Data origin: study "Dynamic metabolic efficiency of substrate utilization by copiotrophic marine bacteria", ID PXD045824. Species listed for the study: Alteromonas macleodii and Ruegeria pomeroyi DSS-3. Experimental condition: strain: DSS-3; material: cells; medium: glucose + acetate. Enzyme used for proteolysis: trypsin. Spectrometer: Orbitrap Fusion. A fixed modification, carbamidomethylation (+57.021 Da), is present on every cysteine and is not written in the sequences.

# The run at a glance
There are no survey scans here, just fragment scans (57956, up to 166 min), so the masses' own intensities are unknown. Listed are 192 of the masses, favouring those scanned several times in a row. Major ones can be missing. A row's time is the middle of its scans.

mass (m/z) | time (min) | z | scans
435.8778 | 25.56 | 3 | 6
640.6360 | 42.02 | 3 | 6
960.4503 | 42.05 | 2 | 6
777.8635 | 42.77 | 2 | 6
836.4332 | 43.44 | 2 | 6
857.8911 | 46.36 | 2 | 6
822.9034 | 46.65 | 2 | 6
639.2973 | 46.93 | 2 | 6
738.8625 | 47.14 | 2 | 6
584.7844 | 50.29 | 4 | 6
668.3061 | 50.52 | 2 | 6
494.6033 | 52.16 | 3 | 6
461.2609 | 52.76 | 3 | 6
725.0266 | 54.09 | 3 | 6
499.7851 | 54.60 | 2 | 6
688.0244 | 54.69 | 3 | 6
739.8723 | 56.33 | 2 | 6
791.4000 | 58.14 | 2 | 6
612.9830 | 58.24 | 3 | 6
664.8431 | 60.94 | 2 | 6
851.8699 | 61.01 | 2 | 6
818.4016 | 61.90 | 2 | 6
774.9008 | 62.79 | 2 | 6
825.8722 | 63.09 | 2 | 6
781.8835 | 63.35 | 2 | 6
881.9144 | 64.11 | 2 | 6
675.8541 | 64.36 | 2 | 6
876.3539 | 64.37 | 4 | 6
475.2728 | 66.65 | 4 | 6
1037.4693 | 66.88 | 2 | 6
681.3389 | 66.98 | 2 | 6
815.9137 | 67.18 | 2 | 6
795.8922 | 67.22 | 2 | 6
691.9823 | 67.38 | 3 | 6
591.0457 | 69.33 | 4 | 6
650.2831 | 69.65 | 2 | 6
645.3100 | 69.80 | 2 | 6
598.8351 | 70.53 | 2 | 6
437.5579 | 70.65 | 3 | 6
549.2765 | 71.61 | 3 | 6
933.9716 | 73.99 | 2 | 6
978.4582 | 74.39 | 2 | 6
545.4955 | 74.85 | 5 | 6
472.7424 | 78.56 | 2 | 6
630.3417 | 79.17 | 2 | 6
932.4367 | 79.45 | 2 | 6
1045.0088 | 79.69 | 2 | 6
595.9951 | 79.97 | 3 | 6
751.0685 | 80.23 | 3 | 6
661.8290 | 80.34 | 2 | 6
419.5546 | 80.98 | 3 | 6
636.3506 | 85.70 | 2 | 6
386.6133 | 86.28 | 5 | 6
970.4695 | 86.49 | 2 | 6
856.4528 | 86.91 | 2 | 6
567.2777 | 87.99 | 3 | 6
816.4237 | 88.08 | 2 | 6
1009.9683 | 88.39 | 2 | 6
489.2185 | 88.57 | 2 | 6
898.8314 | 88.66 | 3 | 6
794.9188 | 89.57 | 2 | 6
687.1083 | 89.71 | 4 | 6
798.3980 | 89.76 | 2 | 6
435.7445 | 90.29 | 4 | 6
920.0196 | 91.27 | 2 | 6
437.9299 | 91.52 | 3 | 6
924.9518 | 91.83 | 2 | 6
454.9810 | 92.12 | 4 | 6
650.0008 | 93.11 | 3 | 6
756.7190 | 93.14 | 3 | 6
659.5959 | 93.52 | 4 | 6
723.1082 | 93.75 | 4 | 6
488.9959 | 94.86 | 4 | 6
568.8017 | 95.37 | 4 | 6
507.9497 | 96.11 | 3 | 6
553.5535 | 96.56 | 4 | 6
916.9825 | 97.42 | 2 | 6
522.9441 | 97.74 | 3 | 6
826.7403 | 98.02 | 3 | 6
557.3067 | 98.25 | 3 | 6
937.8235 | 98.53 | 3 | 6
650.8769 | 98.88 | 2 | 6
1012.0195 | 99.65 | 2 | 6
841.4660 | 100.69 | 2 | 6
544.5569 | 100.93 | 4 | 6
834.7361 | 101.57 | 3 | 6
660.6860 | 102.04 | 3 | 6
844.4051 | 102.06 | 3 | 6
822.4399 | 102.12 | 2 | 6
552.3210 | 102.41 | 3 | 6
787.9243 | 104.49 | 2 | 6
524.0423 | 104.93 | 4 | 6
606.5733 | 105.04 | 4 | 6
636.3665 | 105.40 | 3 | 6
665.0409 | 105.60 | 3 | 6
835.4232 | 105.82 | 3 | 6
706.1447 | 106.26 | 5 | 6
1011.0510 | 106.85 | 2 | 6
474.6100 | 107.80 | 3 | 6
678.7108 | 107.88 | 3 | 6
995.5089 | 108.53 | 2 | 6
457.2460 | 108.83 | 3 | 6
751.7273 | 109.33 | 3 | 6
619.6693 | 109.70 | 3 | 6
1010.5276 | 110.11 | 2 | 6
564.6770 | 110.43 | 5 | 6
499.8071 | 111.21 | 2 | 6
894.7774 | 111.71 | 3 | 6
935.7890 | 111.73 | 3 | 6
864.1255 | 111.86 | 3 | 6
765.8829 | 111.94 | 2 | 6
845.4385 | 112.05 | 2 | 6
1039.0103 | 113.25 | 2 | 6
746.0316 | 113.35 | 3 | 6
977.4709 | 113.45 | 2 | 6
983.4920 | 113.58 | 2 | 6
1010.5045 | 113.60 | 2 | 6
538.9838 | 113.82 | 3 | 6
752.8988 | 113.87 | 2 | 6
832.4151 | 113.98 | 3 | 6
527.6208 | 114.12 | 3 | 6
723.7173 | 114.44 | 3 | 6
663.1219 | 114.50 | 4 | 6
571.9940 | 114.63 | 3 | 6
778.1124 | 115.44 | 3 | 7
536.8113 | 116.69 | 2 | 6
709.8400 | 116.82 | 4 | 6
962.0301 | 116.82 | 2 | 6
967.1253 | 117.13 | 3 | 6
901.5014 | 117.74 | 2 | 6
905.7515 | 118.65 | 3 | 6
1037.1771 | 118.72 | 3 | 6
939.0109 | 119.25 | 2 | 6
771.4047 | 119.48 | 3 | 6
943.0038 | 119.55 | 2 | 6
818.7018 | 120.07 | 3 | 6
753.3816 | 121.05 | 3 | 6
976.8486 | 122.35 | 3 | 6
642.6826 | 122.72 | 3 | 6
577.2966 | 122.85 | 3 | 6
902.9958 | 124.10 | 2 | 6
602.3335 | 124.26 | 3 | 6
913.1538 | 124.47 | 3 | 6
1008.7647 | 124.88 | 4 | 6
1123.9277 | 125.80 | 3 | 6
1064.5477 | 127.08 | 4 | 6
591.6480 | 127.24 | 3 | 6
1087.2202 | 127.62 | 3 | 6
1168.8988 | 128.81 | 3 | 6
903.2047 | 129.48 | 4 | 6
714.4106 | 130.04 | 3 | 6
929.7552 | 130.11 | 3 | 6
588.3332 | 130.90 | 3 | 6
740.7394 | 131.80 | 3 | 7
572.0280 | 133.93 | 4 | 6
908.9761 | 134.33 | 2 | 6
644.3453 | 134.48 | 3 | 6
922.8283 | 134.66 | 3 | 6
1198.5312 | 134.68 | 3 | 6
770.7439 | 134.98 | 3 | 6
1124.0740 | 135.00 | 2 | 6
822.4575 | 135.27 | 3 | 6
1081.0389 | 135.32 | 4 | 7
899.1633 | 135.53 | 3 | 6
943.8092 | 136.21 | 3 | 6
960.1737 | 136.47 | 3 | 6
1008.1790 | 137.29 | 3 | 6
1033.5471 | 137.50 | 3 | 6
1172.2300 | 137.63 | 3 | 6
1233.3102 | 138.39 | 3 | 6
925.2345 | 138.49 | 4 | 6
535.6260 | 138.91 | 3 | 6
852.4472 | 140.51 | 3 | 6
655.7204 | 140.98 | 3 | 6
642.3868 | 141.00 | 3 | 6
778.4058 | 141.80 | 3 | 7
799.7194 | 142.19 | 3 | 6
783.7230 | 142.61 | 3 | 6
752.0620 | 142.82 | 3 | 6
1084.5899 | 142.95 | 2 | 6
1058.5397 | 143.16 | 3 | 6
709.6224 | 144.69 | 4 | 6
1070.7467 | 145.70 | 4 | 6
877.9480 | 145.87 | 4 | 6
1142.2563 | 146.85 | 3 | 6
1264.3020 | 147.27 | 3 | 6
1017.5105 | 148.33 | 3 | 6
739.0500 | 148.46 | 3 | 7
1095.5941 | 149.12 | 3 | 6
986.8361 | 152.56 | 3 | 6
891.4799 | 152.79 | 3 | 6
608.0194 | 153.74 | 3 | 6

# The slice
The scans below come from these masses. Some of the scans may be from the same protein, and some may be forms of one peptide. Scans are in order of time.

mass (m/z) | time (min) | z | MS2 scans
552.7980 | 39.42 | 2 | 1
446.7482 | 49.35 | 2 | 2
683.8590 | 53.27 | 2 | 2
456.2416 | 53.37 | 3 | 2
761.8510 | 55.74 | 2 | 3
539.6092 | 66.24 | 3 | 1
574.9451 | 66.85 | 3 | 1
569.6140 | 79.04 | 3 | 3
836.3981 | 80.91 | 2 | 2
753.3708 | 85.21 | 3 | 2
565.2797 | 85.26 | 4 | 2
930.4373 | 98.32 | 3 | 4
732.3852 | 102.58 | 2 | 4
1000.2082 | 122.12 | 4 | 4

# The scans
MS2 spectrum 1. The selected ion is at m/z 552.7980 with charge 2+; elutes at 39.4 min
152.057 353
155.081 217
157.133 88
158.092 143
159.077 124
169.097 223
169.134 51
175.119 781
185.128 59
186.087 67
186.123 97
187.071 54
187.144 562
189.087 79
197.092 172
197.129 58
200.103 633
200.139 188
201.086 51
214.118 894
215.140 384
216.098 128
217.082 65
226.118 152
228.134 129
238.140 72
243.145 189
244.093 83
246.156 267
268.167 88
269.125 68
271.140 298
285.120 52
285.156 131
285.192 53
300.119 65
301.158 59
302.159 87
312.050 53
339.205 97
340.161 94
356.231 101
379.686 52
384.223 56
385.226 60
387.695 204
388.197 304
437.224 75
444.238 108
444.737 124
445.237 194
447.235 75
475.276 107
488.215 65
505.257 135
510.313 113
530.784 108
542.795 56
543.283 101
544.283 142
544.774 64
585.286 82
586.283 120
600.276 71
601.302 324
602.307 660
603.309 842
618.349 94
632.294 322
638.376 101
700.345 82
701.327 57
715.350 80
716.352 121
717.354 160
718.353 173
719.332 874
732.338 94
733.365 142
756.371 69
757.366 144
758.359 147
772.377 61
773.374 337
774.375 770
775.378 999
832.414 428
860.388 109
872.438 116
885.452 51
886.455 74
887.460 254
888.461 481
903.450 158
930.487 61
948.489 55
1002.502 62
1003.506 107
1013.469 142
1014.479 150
Top candidate: TGGSFGAPVRR
Certainty: weak
From: DNA-binding protein, putative (SPO1090, Q5LUG4), if the peptide is right
Annotated peaks: y1+ at 175.119, b2+ at 159.077, b3+ at 216.098, b9+ at 774.375, b10+ at 930.487, y1-NH3+ at 158.092, y4-NH3+ at 510.313, y6-NH3+ at 638.376, b4-H2O+ at 285.120, b9-H2O+ at 756.371, prec-NH3++ at 544.283
Apparently also in the isolation window: SERDLMQAR (2+), giving b2+ at 217.082, y2+ at 246.156, y4+ at 505.257, b6+ at 732.338, y6+ at 733.365, b7+ at 860.388

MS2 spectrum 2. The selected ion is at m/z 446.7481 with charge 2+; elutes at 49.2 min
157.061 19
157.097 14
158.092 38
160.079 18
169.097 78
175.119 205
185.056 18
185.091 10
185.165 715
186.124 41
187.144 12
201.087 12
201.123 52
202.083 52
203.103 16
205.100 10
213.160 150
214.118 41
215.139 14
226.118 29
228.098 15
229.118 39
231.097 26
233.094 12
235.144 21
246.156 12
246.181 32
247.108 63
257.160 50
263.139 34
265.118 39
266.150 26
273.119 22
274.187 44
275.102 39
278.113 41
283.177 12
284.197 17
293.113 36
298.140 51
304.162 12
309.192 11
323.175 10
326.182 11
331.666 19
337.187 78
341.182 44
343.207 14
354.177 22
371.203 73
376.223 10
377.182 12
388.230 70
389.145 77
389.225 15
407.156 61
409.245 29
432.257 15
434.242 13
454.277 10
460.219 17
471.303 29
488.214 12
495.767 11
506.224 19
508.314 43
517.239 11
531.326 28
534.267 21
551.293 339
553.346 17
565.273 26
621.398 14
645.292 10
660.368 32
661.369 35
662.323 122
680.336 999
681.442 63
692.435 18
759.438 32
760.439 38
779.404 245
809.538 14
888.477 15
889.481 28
Top candidate: LVEYNVR
Certainty: very strong
From: Phosphoribosylamine--glycine ligase (purD, Q5LTR8)
Annotated peaks: y1+ at 175.119, y2+ at 274.187, y3+ at 388.230, y4+ at 551.293, y5+ at 680.336, y6+ at 779.404, b2+ at 213.160, y1-NH3+ at 158.092, y2-NH3+ at 257.160, y3-NH3+ at 371.203, y4-NH3+ at 534.267, y5-H2O+ at 662.323, y5-H2O++ at 331.666, a2+ at 185.165, VE-CO internal at 201.123, VE internal at 229.118, EY-CO internal at 265.118, EY-H2O internal at 275.102, YN internal at 278.113, EY internal at 293.113, YNV internal at 377.182, EYN-H2O internal at 389.145, EYN internal at 407.156, VEYN internal at 506.224
Apparently also in the isolation window: VGGMTEVEVKER (3+), giving b2+ at 157.097, b3+ at 214.118, y2+ at 304.162, y3+ at 432.257, y4+ at 531.326, y5+ at 660.368, y6+ at 759.438, y7+ at 888.477

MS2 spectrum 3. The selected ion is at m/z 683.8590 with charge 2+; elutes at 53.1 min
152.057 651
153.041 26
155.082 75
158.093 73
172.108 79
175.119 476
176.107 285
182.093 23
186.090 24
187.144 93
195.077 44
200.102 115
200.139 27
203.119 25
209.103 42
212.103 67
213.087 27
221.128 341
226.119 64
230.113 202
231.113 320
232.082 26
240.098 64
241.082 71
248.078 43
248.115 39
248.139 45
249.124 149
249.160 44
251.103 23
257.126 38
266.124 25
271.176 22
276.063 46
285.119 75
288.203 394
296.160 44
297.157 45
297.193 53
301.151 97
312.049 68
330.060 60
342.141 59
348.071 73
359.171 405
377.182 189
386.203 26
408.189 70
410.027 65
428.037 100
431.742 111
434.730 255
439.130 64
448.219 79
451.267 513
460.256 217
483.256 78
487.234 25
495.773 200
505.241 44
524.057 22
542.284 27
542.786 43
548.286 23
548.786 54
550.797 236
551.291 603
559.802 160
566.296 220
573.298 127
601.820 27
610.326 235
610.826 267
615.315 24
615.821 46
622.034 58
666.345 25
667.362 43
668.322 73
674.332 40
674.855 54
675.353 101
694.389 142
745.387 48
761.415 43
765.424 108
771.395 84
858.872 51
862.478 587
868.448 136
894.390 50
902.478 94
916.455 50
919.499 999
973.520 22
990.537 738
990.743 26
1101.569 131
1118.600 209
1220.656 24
Top candidate: FTQAGPAKDYIR
Certainty: very strong
From: Phosphoribosylamine--glycine ligase (purD, Q5LTR8)
Annotated peaks: y1+ at 175.119, y2+ at 288.203, y3+ at 451.267, y4+ at 566.296, y5+ at 694.389, y6+ at 765.424, y7+ at 862.478, y7++ at 431.742, y8+ at 919.499, y8++ at 460.256, y9+ at 990.537, y9++ at 495.773, y10+ at 1118.600, y10++ at 559.802, y11++ at 610.326, b2+ at 249.124, b3+ at 377.182, b4+ at 448.219, b5+ at 505.241, b9+ at 916.455, y1-NH3+ at 158.093, y2-NH3+ at 271.176, y4-H2O+ at 548.286, y8-NH3+ at 902.478, y9-NH3+ at 973.520, y10-NH3+ at 1101.569, y10-H2O++ at 550.797, y10-NH3++ at 551.291, b2-H2O+ at 231.113, b3-H2O+ at 359.171, b5-H2O+ at 487.234, a2+ at 221.128, prec-H2O++ at 674.855, prec-NH3++ at 675.353, GP internal at 155.082, QA-CO internal at 172.108, QA internal at 200.102, AK internal at 200.139, TQ-H2O internal at 212.103, AGP internal at 226.119, TQ internal at 230.113, QAG internal at 257.126, AGPA internal at 297.157, PAK internal at 297.193, TQA internal at 301.151, y11++ M+1 at 610.826

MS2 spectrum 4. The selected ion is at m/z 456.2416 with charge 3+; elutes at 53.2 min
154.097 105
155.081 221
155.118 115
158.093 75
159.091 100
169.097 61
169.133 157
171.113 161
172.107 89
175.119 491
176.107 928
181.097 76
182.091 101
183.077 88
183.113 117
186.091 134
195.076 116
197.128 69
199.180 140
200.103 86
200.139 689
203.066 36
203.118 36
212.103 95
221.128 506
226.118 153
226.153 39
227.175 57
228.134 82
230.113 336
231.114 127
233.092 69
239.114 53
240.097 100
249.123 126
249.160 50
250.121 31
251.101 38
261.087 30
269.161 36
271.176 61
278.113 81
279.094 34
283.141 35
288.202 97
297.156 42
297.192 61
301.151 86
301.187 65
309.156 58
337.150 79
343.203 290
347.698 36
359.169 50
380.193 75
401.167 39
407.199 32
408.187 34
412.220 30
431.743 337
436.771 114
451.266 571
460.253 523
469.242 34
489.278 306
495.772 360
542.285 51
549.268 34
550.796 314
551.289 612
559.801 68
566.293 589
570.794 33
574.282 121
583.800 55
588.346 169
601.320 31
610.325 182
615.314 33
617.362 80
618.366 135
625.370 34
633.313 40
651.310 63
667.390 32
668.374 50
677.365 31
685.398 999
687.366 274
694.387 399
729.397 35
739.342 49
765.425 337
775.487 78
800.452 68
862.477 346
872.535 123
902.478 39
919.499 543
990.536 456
Same neutral mass as scan 3, at another charge and at about the same time. Shared peaks include that scan's y7+, y7++, y8+, y8++, y9+, y9++, y10++ and y11++.
Top candidate: FTQAGPAKDYIR
Certainty: very strong
From: Phosphoribosylamine--glycine ligase (purD, Q5LTR8)
Annotated peaks: y1+ at 175.119, y2+ at 288.202, y3+ at 451.266, y4+ at 566.293, y5+ at 694.387, y5++ at 347.698, y6+ at 765.425, y7+ at 862.477, y7++ at 431.743, y8+ at 919.499, y8++ at 460.253, y9+ at 990.536, y9++ at 495.772, y10++ at 559.801, y11++ at 610.325, b2+ at 249.123, y1-NH3+ at 158.093, y2-NH3+ at 271.176, y4-NH3+ at 549.268, y5-NH3+ at 677.365, y8-NH3+ at 902.478, y10-H2O++ at 550.796, y10-NH3++ at 551.289, y11-H2O++ at 601.320, b2-H2O+ at 231.114, b3-H2O+ at 359.169, a2+ at 221.128, GP internal at 155.081, PA internal at 169.097, QA-CO internal at 172.107, QA internal at 200.103, AK internal at 200.139, TQ-H2O internal at 212.103, AGP internal at 226.118, TQ internal at 230.113, TQA-H2O internal at 283.141, AGPA internal at 297.156, PAK internal at 297.192, TQA internal at 301.151, PAKD internal at 412.220

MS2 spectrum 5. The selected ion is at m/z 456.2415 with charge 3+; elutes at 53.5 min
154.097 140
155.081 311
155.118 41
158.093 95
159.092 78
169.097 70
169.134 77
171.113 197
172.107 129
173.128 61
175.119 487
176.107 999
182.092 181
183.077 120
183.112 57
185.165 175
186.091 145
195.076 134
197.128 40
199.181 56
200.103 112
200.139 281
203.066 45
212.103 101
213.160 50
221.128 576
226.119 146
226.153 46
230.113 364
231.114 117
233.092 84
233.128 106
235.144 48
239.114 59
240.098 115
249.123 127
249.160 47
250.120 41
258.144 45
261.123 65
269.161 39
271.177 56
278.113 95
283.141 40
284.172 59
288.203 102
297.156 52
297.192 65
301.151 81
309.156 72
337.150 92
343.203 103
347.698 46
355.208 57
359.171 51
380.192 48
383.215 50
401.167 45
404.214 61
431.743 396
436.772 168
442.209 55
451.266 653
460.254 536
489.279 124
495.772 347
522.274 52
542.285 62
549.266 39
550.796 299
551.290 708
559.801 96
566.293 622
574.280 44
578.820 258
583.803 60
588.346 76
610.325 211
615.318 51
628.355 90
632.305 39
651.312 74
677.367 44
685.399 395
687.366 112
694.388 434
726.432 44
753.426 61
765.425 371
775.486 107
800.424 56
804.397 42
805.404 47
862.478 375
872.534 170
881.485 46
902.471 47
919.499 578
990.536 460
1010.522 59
Same precursor as scan 4 and at about the same time. Recurring here: scan 4's y7+, y7++, y8+, y8++, y9+, y9++, y10++ and y11++.
Top candidate: FTQAGPAKDYIR
Certainty: very strong
From: Phosphoribosylamine--glycine ligase (purD, Q5LTR8)
Annotated peaks: y1+ at 175.119, y2+ at 288.203, y3+ at 451.266, y4+ at 566.293, y5+ at 694.388, y5++ at 347.698, y6+ at 765.425, y6++ at 383.215, y7+ at 862.478, y7++ at 431.743, y8+ at 919.499, y8++ at 460.254, y9+ at 990.536, y9++ at 495.772, y10++ at 559.801, y11++ at 610.325, b2+ at 249.123, y1-NH3+ at 158.093, y2-NH3+ at 271.177, y4-NH3+ at 549.266, y5-NH3+ at 677.367, y8-NH3+ at 902.471, y10-H2O++ at 550.796, y10-NH3++ at 551.290, b2-H2O+ at 231.114, b3-H2O+ at 359.171, a2+ at 221.128, GP internal at 155.081, PA internal at 169.097, QA-CO internal at 172.107, QA internal at 200.103, AK internal at 200.139, TQ-H2O internal at 212.103, AGP internal at 226.119, TQ internal at 230.113, TQA-H2O internal at 283.141, AGPA internal at 297.156, PAK internal at 297.192, TQA internal at 301.151

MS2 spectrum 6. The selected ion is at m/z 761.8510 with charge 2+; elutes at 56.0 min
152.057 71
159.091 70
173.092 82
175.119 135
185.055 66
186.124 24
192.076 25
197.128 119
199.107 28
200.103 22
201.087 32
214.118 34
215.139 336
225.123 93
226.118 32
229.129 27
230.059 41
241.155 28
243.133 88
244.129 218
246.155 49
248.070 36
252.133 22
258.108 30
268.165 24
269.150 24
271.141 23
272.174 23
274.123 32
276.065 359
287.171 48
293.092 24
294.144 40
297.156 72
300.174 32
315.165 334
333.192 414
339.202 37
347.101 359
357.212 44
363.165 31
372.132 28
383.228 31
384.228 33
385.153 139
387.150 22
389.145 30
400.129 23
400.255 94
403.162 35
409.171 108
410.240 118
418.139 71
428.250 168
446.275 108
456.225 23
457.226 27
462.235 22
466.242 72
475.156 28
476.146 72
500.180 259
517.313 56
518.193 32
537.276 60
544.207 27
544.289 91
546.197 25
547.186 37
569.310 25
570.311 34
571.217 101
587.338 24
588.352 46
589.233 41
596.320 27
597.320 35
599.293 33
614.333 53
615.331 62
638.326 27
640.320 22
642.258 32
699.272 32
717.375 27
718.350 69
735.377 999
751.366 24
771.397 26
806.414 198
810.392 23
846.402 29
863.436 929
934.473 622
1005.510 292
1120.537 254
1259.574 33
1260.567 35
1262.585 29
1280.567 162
Top candidate: EICDAAGAPTAGYAR
Certainty: very strong
From: Phosphoribosylamine--glycine ligase (purD, Q5LTR8)
Annotated peaks: y1+ at 175.119, y2+ at 246.155, y4+ at 466.242, y5+ at 537.276, y6+ at 638.326, y7+ at 735.377, y8+ at 806.414, y9+ at 863.436, y10+ at 934.473, y11+ at 1005.510, y12+ at 1120.537, y13+ at 1280.567, b2+ at 243.133, b3+ at 403.162, b4+ at 518.193, b5+ at 589.233, y2-NH3+ at 229.129, y7-NH3+ at 718.350, y9-NH3+ at 846.402, b2-H2O+ at 225.123, b3-H2O+ at 385.153, b4-H2O+ at 500.180, b5-H2O+ at 571.217, b6-H2O+ at 642.258, b7-H2O+ at 699.272, a2+ at 215.139, TA internal at 173.092, PT internal at 199.107, AAG internal at 200.103, GAP internal at 226.118, CD-CO internal at 248.070, DAA internal at 258.108, AAGA internal at 271.141, IC internal at 274.123, CD internal at 276.065, AGAP internal at 297.156, CDA internal at 347.101, AGYA internal at 363.165, ICD internal at 389.145, CDAA internal at 418.139

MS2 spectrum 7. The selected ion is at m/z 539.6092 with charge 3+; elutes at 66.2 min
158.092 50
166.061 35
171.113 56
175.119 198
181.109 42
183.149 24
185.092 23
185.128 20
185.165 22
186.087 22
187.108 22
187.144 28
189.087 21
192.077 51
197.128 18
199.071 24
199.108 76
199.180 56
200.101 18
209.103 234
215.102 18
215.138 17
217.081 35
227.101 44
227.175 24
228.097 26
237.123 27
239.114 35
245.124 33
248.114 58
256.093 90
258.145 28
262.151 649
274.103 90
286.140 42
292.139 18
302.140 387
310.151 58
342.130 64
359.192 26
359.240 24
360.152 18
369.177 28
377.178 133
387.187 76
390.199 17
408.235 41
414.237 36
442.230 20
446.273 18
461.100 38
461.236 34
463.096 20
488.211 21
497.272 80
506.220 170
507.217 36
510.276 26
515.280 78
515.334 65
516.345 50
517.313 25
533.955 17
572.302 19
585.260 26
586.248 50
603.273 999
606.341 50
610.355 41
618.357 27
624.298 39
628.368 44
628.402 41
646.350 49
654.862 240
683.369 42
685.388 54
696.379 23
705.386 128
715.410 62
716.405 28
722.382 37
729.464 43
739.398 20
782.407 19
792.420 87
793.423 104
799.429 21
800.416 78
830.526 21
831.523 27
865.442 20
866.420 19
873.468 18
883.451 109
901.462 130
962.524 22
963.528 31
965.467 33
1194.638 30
Top candidate: GSEIKGLDTLPEDSR
Certainty: very strong
From: Phosphoribosylamine--glycine ligase (purD, Q5LTR8)
Annotated peaks: y1+ at 175.119, y2+ at 262.151, y3+ at 377.178, y4+ at 506.220, y5+ at 603.273, y5++ at 302.140, b3+ at 274.103, b4+ at 387.187, b5+ at 515.280, b5++ at 258.145, b6+ at 572.302, b7+ at 685.388, b8+ at 800.416, b9+ at 901.462, y1-NH3+ at 158.092, y2-NH3+ at 245.124, y3-NH3+ at 360.152, y4-H2O+ at 488.211, y5-H2O+ at 585.260, y5-NH3+ at 586.248, b3-H2O+ at 256.093, b4-H2O+ at 369.177, b5-H2O+ at 497.272, b8-H2O+ at 782.407, b9-H2O+ at 883.451, b9-H2O++ at 442.230, a4+ at 359.192, a9+ at 873.468, GL internal at 171.113, TL-CO internal at 187.144, SE-CO internal at 189.087, TL-H2O internal at 197.128, SE-H2O internal at 199.071, PE-CO internal at 199.108, TL internal at 215.138, SE internal at 217.081, PE internal at 227.101, GLD internal at 286.140, PED internal at 342.130, KGLD internal at 414.237

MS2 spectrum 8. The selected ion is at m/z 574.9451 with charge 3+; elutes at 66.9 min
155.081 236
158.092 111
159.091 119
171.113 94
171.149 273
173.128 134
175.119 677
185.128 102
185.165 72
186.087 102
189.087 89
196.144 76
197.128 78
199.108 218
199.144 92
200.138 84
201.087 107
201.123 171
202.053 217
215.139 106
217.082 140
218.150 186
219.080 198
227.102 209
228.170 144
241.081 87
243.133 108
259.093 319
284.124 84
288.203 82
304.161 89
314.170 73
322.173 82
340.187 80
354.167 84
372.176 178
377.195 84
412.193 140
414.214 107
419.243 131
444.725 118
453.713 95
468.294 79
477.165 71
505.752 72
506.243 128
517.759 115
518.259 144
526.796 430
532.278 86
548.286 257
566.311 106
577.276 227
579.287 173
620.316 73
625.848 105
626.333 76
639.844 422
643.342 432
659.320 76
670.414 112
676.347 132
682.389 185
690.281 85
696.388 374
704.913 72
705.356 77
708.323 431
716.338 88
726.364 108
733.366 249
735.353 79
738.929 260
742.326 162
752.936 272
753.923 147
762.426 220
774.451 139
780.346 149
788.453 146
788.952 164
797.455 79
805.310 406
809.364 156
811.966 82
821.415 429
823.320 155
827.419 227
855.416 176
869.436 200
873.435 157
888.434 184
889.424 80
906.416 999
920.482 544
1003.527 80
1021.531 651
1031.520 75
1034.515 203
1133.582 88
Top candidate: AM(ox)EEIVKPTMAEMAR
Certainty: very strong
From: Phosphoribosylamine--glycine ligase (purD, Q5LTR8)
Annotated peaks: y1+ at 175.119, y3+ at 377.195, y4+ at 506.243, y5+ at 577.276, y6+ at 708.323, y7+ at 809.364, y8+ at 906.416, y8++ at 453.713, y9+ at 1034.515, y9++ at 517.759, y10+ at 1133.582, b2+ at 219.080, b4+ at 477.165, y1-NH3+ at 158.092, b2-CH4SO+ at 155.081, b3-CH4SO+ at 284.124, EEI-H2O internal at 354.167, EEI internal at 372.176, y9++ M+1 at 518.259
Apparently also in the isolation window: ESGRYDDYGQEMLR (3+), giving b2+ at 217.082, y2+ at 288.203, y3+ at 419.243, y4+ at 548.286, y5+ at 676.347, y6+ at 733.366, b7+ at 823.320

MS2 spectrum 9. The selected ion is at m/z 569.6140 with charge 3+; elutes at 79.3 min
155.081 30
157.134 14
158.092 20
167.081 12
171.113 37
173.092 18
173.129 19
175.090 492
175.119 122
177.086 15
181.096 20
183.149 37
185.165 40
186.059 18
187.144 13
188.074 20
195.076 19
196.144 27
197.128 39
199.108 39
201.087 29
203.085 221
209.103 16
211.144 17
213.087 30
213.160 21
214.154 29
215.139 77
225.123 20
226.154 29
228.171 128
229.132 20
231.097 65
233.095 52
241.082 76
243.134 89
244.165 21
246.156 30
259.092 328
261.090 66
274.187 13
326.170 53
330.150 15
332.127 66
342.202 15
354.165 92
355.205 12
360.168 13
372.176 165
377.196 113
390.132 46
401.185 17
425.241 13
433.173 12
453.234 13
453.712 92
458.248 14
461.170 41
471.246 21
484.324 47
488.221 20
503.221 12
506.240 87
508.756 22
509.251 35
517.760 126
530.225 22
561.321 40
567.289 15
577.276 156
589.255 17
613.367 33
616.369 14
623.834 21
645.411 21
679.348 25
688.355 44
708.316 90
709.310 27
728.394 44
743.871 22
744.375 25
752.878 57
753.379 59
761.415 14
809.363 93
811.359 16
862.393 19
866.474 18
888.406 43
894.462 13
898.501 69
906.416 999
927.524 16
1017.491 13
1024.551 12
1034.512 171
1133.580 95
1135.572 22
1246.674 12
Compared with scan 8, the neutral mass is about 15.99 Da lighter. Recurring here: scan 8's y5+, y6+, y7+, y8+, y8++, y9+, y9++ and y10+. Moved by the same mass: scan 8's b2+ to 203.085, b4+ to 461.170.
Top candidate: AMEEIVKPTMAEMAR
Certainty: very strong
From: Phosphoribosylamine--glycine ligase (purD, Q5LTR8)
Annotated peaks: y1+ at 175.119, y2+ at 246.156, y3+ at 377.196, y4+ at 506.240, y5+ at 577.276, y6+ at 708.316, y7+ at 809.363, y8+ at 906.416, y8++ at 453.712, y9+ at 1034.512, y9++ at 517.760, y10+ at 1133.580, y10++ at 567.289, y11+ at 1246.674, y11++ at 623.834, y12++ at 688.355, y13++ at 752.878, b2+ at 203.085, b3+ at 332.127, b4+ at 461.170, y1-NH3+ at 158.092, y2-NH3+ at 229.132, y3-NH3+ at 360.168, y8-H2O+ at 888.406, y9-NH3+ at 1017.491, y9-H2O++ at 508.756, y9-NH3++ at 509.251, y12-H2O++ at 679.348, y13-H2O++ at 743.871, a2+ at 175.090, a4+ at 433.173, PT-CO internal at 171.113, AE-CO internal at 173.092, PT-H2O internal at 181.096, IV-CO internal at 185.165, PT internal at 199.108, AE internal at 201.087, IV internal at 213.160, EI-CO internal at 215.139, EI-H2O internal at 225.123, KP internal at 226.154, VK internal at 228.171, EE-CO internal at 231.097, TM internal at 233.095, EE-H2O internal at 241.082, EI internal at 243.134, EE internal at 259.092, ME internal at 261.090, PTM internal at 330.150, EIV internal at 342.202, EEI-H2O internal at 354.165, EEI internal at 372.176, MEE internal at 390.132, PTMA internal at 401.185, EEIV internal at 471.246, PTMAE internal at 530.225, y13-H2O++ M+1 at 744.375, y13++ M+1 at 753.379

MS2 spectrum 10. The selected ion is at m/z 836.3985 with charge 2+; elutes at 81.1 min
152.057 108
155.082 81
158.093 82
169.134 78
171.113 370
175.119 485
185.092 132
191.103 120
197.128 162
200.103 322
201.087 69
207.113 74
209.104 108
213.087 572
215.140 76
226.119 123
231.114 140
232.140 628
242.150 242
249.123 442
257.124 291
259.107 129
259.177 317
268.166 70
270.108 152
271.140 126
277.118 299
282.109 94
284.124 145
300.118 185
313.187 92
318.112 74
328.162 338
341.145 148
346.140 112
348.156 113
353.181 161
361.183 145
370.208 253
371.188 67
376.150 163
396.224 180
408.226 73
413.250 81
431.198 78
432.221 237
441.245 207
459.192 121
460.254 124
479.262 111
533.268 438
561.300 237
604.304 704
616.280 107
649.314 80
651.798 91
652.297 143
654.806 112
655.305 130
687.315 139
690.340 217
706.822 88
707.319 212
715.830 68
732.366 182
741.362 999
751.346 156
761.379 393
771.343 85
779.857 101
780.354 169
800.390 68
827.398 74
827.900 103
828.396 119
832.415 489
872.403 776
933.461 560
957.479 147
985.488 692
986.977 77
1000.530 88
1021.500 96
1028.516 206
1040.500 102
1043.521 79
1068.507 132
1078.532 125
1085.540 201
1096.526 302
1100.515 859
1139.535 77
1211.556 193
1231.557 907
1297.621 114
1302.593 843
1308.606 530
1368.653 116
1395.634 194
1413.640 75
Top candidate: LGAQAMDLMHATAEGR
Certainty: very strong
From: Phosphoribosylamine--glycine ligase (purD, Q5LTR8)
Annotated peaks: y1+ at 175.119, y2+ at 232.140, y3+ at 361.183, y4+ at 432.221, y5+ at 533.268, y6+ at 604.304, y7+ at 741.362, y8+ at 872.403, y9+ at 985.488, y10+ at 1100.515, y11+ at 1231.557, y11++ at 616.280, y12+ at 1302.593, y12++ at 651.798, y13++ at 715.830, y14++ at 751.346, y15++ at 779.857, b2+ at 171.113, b3+ at 242.150, b4+ at 370.208, b5+ at 441.245, b7+ at 687.315, b8+ at 800.390, b11+ at 1139.535, y1-NH3+ at 158.093, y13-H2O++ at 706.822, y13-NH3++ at 707.319, y15-NH3++ at 771.343, b4-NH3+ at 353.181, a5+ at 413.250, prec-H2O++ at 827.398, AQ internal at 200.103, AE internal at 201.087, HA internal at 209.104, GAQ internal at 257.124, AQA internal at 271.140, AMD internal at 318.112, GAQA internal at 328.162, AMDL internal at 431.198, y12++ M+1 at 652.297, y15++ M+1 at 780.354, prec-H2O++ M+1 at 827.900, prec-H2O++ M+2 at 828.396

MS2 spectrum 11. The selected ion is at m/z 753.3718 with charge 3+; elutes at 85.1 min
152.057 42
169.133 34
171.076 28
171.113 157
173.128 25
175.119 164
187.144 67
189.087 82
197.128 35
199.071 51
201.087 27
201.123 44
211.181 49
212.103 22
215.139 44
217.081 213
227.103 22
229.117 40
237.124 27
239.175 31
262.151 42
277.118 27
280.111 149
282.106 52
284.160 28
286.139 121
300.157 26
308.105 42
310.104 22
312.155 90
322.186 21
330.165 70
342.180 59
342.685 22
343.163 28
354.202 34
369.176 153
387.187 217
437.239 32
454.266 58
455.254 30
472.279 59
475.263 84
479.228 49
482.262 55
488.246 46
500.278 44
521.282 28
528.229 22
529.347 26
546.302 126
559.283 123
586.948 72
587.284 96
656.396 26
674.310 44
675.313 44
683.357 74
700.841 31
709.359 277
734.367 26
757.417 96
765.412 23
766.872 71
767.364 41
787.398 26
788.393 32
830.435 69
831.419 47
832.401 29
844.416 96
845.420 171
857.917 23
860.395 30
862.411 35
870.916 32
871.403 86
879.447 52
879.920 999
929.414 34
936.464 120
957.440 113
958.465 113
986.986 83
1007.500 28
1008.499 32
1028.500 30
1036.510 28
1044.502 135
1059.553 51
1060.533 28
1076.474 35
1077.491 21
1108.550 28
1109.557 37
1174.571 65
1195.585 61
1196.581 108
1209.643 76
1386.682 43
Top candidate: GLDTLPEDSRNMVFHAGTAAR
Certainty: very strong
From: Phosphoribosylamine--glycine ligase (purD, Q5LTR8)
Annotated peaks: y1+ at 175.119, y5+ at 475.263, y6+ at 546.302, y7+ at 683.357, y7++ at 342.180, y10+ at 1060.533, y11+ at 1174.571, y13++ at 709.359, y14++ at 766.872, y16++ at 879.920, y17++ at 936.464, y18++ at 986.986, y19++ at 1044.502, y20+++ at 734.367, b2+ at 171.113, b3+ at 286.139, b4+ at 387.187, y13-NH3++ at 700.841, y16-H2O++ at 870.916, y16-NH3++ at 871.403, b4-H2O+ at 369.176, b5-H2O+ at 482.262, TL-CO internal at 187.144, DT-CO internal at 189.087, TL-H2O internal at 197.128, DT-H2O internal at 199.071, LD-CO internal at 201.123, TL internal at 215.139, DT internal at 217.081, PE internal at 227.103, LD internal at 229.117, LDT-H2O internal at 312.155, LDT internal at 330.165

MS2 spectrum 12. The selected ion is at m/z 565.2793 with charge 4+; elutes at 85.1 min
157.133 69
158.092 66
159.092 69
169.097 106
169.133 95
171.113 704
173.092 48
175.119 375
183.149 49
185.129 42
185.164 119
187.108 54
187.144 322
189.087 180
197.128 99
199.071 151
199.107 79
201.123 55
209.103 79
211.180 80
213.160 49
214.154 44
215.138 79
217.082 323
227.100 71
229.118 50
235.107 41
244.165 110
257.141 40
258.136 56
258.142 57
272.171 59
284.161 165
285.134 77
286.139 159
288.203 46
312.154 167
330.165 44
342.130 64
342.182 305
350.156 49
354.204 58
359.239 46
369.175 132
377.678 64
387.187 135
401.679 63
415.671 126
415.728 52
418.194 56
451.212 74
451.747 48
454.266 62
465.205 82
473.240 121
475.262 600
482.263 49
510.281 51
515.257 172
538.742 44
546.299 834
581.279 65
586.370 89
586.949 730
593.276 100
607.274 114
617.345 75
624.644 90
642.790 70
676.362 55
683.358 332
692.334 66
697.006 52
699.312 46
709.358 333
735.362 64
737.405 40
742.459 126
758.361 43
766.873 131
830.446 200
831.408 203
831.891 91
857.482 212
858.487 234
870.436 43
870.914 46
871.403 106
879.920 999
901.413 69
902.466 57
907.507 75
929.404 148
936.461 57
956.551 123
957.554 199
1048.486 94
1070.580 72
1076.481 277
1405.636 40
The same neutral mass as scan 11, in a different charge state and at about the same time. Recurring here: scan 11's y5+, y6+, y7+, y7++, y13++, y14++, y16++ and y17++.
Top candidate: GLDTLPEDSRNMVFHAGTAAR
Certainty: very strong
From: Phosphoribosylamine--glycine ligase (purD, Q5LTR8)
Annotated peaks: y1+ at 175.119, y5+ at 475.262, y6+ at 546.299, y7+ at 683.358, y7++ at 342.182, y13++ at 709.358, y13+++ at 473.240, y14++ at 766.873, y16++ at 879.920, y16+++ at 586.949, y17++ at 936.461, y17+++ at 624.644, b2+ at 171.113, b3+ at 286.139, b4+ at 387.187, y1-NH3+ at 158.092, y14-NH3++ at 758.361, y16-H2O++ at 870.914, y16-NH3++ at 871.403, b4-H2O+ at 369.175, b5-H2O+ at 482.263, a3+ at 258.142, TA internal at 173.092, TL-CO internal at 187.144, DT-CO internal at 189.087, TL-H2O internal at 197.128, DT-H2O internal at 199.071, PE-CO internal at 199.107, LD-CO internal at 201.123, HA internal at 209.103, TL internal at 215.138, DT internal at 217.082, PE internal at 227.100, LD internal at 229.118, FH-CO internal at 257.141, FH internal at 285.134, LDT-H2O internal at 312.154, LDT internal at 330.165, PED internal at 342.130
Apparently also in the isolation window: AVVDGVNIAIR (2+), giving y2+ at 288.203, y3+ at 359.239, y5+ at 586.370, y7+ at 742.459, y8+ at 857.482, y9+ at 956.551

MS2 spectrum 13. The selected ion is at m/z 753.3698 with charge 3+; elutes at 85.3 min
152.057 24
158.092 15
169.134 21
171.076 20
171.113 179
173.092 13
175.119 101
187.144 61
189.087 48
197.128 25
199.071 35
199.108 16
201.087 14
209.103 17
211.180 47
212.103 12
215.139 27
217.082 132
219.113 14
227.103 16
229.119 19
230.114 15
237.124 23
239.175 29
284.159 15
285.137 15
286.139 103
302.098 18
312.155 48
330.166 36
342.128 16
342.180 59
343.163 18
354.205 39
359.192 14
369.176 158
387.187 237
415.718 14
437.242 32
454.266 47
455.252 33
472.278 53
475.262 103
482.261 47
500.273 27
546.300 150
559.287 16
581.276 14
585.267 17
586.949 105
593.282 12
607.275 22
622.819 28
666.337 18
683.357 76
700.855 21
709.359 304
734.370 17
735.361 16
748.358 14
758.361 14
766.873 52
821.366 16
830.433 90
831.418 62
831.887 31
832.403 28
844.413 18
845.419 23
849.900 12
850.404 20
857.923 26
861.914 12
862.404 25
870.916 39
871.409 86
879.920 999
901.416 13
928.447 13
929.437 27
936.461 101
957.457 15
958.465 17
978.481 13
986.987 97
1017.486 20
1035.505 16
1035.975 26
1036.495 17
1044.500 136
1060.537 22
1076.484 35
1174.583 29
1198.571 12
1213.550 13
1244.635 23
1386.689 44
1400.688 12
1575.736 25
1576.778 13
The same neutral mass as scan 12, at another charge and at about the same time. Shared peaks include scan 12's y5+, y6+, y7+, y7++, y13++, y14++, y16++ and y17++.
Top candidate: GLDTLPEDSRNMVFHAGTAAR
Certainty: very strong
From: Phosphoribosylamine--glycine ligase (purD, Q5LTR8)
Annotated peaks: y1+ at 175.119, y5+ at 475.262, y6+ at 546.300, y7+ at 683.357, y7++ at 342.180, y8+ at 830.433, y8++ at 415.718, y10+ at 1060.537, y11+ at 1174.583, y13++ at 709.359, y14++ at 766.873, y16++ at 879.920, y17++ at 936.461, y18++ at 986.987, y19++ at 1044.500, b2+ at 171.113, b3+ at 286.139, b4+ at 387.187, b5+ at 500.273, b11+ at 1198.571, b14+ at 1575.736, y1-NH3+ at 158.092, y7-NH3+ at 666.337, y13-NH3+ at 1400.688, y14-NH3++ at 758.361, y16-H2O++ at 870.916, y16-NH3++ at 871.409, y18-NH3++ at 978.481, b4-H2O+ at 369.176, b5-H2O+ at 482.261, a4+ at 359.192, a5+ at 472.278, TA internal at 173.092, TL-CO internal at 187.144, DT-CO internal at 189.087, TL-H2O internal at 197.128, DT-H2O internal at 199.071, PE-CO internal at 199.108, HA internal at 209.103, AGT-H2O internal at 212.103, TL internal at 215.139, DT internal at 217.082, PE internal at 227.103, LD internal at 229.119, AGT internal at 230.114, FH internal at 285.137, LDT-H2O internal at 312.155, LDT internal at 330.166, PED internal at 342.128, PEDSR internal at 585.267

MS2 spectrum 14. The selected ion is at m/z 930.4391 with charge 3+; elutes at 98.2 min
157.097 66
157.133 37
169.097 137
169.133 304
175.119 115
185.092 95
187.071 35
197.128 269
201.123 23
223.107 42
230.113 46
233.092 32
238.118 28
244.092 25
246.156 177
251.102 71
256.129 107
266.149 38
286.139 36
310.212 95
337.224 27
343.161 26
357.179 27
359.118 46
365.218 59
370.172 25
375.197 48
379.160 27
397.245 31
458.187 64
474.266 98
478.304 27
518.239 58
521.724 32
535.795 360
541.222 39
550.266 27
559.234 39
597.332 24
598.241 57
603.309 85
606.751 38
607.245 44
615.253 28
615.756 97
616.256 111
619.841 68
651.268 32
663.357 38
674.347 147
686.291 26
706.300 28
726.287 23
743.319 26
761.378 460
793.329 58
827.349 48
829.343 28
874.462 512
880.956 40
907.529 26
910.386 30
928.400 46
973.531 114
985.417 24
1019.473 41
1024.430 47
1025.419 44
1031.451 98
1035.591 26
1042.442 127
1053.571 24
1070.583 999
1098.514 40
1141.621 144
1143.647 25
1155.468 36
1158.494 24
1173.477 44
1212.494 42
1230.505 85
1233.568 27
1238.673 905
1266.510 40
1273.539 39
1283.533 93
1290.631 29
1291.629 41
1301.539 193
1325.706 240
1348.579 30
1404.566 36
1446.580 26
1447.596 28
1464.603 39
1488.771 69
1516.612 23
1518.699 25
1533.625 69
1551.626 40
Top candidate: VGEGDTGPNTGGMGAYSPAPVLSAEVEAR
Certainty: very strong
From: Phosphoribosylamine--glycine ligase (purD, Q5LTR8)
Annotated peaks: y1+ at 175.119, y2+ at 246.156, y3+ at 375.197, y4+ at 474.266, y5+ at 603.309, y6+ at 674.347, y7+ at 761.378, y8+ at 874.462, y9+ at 973.531, y10+ at 1070.583, y10++ at 535.795, y11+ at 1141.621, y12+ at 1238.673, y12++ at 619.841, y13+ at 1325.706, y13++ at 663.357, y14+ at 1488.771, b2+ at 157.097, b3+ at 286.139, b4+ at 343.161, b5+ at 458.187, b6+ at 559.234, b7+ at 616.256, b9+ at 827.349, b10+ at 928.400, b11+ at 985.417, b12+ at 1042.442, b13+ at 1173.477, b14+ at 1230.505, b15+ at 1301.539, b16+ at 1464.603, b17+ at 1551.626, b6-H2O+ at 541.222, b7-H2O+ at 598.241, b10-H2O+ at 910.386, b12-H2O+ at 1024.430, b12-NH3+ at 1025.419, b13-H2O+ at 1155.468, b14-H2O+ at 1212.494, b15-H2O+ at 1283.533, b17-H2O+ at 1533.625, a15+ at 1273.539, PA internal at 169.097, PV-CO internal at 169.133, SP internal at 185.092, GE internal at 187.071, PV internal at 197.128, LS internal at 201.123, YS-CO internal at 223.107, YS-H2O internal at 233.092, TGP-H2O internal at 238.118, GEG internal at 244.092, YS internal at 251.102, TGP internal at 256.129, PAP internal at 266.149, PVL internal at 310.212, GEGD internal at 359.118, PAPV internal at 365.218, TGPN internal at 370.172, GAYS internal at 379.160, PVLS internal at 397.245, PAPVL internal at 478.304

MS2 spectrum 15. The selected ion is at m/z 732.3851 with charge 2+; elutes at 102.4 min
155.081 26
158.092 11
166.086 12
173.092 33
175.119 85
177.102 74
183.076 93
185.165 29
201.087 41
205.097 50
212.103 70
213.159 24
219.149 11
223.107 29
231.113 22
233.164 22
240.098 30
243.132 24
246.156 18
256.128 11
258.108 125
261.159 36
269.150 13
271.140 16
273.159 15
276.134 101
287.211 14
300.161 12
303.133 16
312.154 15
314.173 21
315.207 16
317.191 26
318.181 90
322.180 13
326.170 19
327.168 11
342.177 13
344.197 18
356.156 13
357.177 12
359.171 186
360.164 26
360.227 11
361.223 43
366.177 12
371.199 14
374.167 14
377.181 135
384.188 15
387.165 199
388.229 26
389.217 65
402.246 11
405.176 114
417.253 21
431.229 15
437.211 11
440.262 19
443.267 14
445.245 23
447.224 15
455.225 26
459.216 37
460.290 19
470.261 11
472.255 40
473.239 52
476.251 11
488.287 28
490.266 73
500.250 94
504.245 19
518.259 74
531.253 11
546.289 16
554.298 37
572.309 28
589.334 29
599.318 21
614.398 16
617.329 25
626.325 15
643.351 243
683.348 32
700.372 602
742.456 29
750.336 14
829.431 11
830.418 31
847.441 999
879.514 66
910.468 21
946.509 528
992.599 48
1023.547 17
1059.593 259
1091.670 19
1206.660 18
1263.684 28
Top candidate: EAGFLVFGPSAAAAR
Certainty: very strong
From: Phosphoribosylamine--glycine ligase (purD, Q5LTR8)
Annotated peaks: y1+ at 175.119, y2+ at 246.156, y3+ at 317.191, y4+ at 388.229, y7+ at 643.351, y7++ at 322.180, y8+ at 700.372, y9+ at 847.441, y10+ at 946.509, y11+ at 1059.593, y12+ at 1206.660, y13+ at 1263.684, b2+ at 201.087, b3+ at 258.108, b4+ at 405.176, b5+ at 518.259, b6+ at 617.329, y1-NH3+ at 158.092, y7-NH3+ at 626.325, y8-NH3+ at 683.348, y8-NH3++ at 342.177, y9-H2O+ at 829.431, y9-NH3+ at 830.418, b2-H2O+ at 183.076, b3-H2O+ at 240.098, b4-H2O+ at 387.165, b5-H2O+ at 500.250, b6-H2O+ at 599.318, a2+ at 173.092, a4+ at 377.181, a5+ at 490.266, a6+ at 589.334, GP internal at 155.081, GF-CO internal at 177.102, LV-CO internal at 185.165, GF internal at 205.097, LV internal at 213.159, FL-CO internal at 233.164, PSA internal at 256.128, FL internal at 261.159, AGF internal at 276.134, GFL internal at 318.181, PSAA internal at 327.168, FLV internal at 360.227, AGFL internal at 389.217

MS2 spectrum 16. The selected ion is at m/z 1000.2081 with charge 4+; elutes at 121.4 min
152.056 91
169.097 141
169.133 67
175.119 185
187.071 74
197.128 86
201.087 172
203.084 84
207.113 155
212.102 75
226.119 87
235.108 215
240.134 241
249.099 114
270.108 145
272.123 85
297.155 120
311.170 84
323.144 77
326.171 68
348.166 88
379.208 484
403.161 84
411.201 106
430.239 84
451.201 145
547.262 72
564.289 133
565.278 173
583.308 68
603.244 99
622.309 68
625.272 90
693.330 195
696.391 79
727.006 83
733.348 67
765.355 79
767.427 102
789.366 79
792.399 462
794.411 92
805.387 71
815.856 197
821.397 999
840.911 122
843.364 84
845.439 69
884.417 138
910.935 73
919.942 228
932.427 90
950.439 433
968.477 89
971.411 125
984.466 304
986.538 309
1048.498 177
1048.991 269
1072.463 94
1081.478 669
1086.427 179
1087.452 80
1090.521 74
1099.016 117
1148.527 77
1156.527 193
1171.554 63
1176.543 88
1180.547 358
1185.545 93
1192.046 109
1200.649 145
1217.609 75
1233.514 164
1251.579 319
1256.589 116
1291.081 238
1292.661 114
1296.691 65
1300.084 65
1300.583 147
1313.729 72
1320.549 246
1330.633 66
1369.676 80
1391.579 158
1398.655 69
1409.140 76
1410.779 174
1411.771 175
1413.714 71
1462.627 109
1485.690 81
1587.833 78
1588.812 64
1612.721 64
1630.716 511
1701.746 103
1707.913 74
Top candidate: no confident match
Seems to contain ions of: AMAEAEPGDTVLLAPAAASFDQYDNFER (3+), giving y1+ at 175.119, b2+ at 203.084, b4+ at 403.161, b6+ at 603.244, y6+ at 843.364, b11+ at 1072.463, b12+ at 1185.545, y9+ at 1233.514, y10+ at 1320.549, y11+ at 1391.579, y12+ at 1462.627, y14+ at 1630.716, y15+ at 1701.746

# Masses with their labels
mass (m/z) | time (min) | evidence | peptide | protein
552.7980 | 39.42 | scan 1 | TGGSFGAPVRR (only a guess) | DNA-binding protein, putative (Q5LUG4), if the peptide is right
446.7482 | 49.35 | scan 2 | LVEYNVR | purD
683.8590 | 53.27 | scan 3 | FTQAGPAKDYIR | purD
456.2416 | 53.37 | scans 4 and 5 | FTQAGPAKDYIR | purD
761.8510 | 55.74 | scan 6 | EICDAAGAPTAGYAR | purD
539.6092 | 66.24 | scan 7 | GSEIKGLDTLPEDSR | purD
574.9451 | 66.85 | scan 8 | AM(ox)EEIVKPTMAEMAR | purD
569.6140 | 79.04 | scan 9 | AMEEIVKPTMAEMAR | purD
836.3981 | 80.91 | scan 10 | LGAQAMDLMHATAEGR | purD
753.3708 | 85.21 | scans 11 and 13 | GLDTLPEDSRNMVFHAGTAAR | purD
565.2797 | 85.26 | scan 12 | GLDTLPEDSRNMVFHAGTAAR | purD
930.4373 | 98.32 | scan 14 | VGEGDTGPNTGGMGAYSPAPVLSAEVEAR | purD
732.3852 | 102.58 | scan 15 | EAGFLVFGPSAAAAR | purD
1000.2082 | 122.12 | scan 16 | unknown | -

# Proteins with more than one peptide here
- Scans 2, 3, 4, 5, 6, 7, 8, 9, 10, 11, 12, 13, 14 and 15: 9 peptides of Phosphoribosylamine--glycine ligase (purD, Q5LTR8). These scans cover residues 84-98, 108-134, 215-258, 280-286, 299-314 and 344-369 of its 420 residues.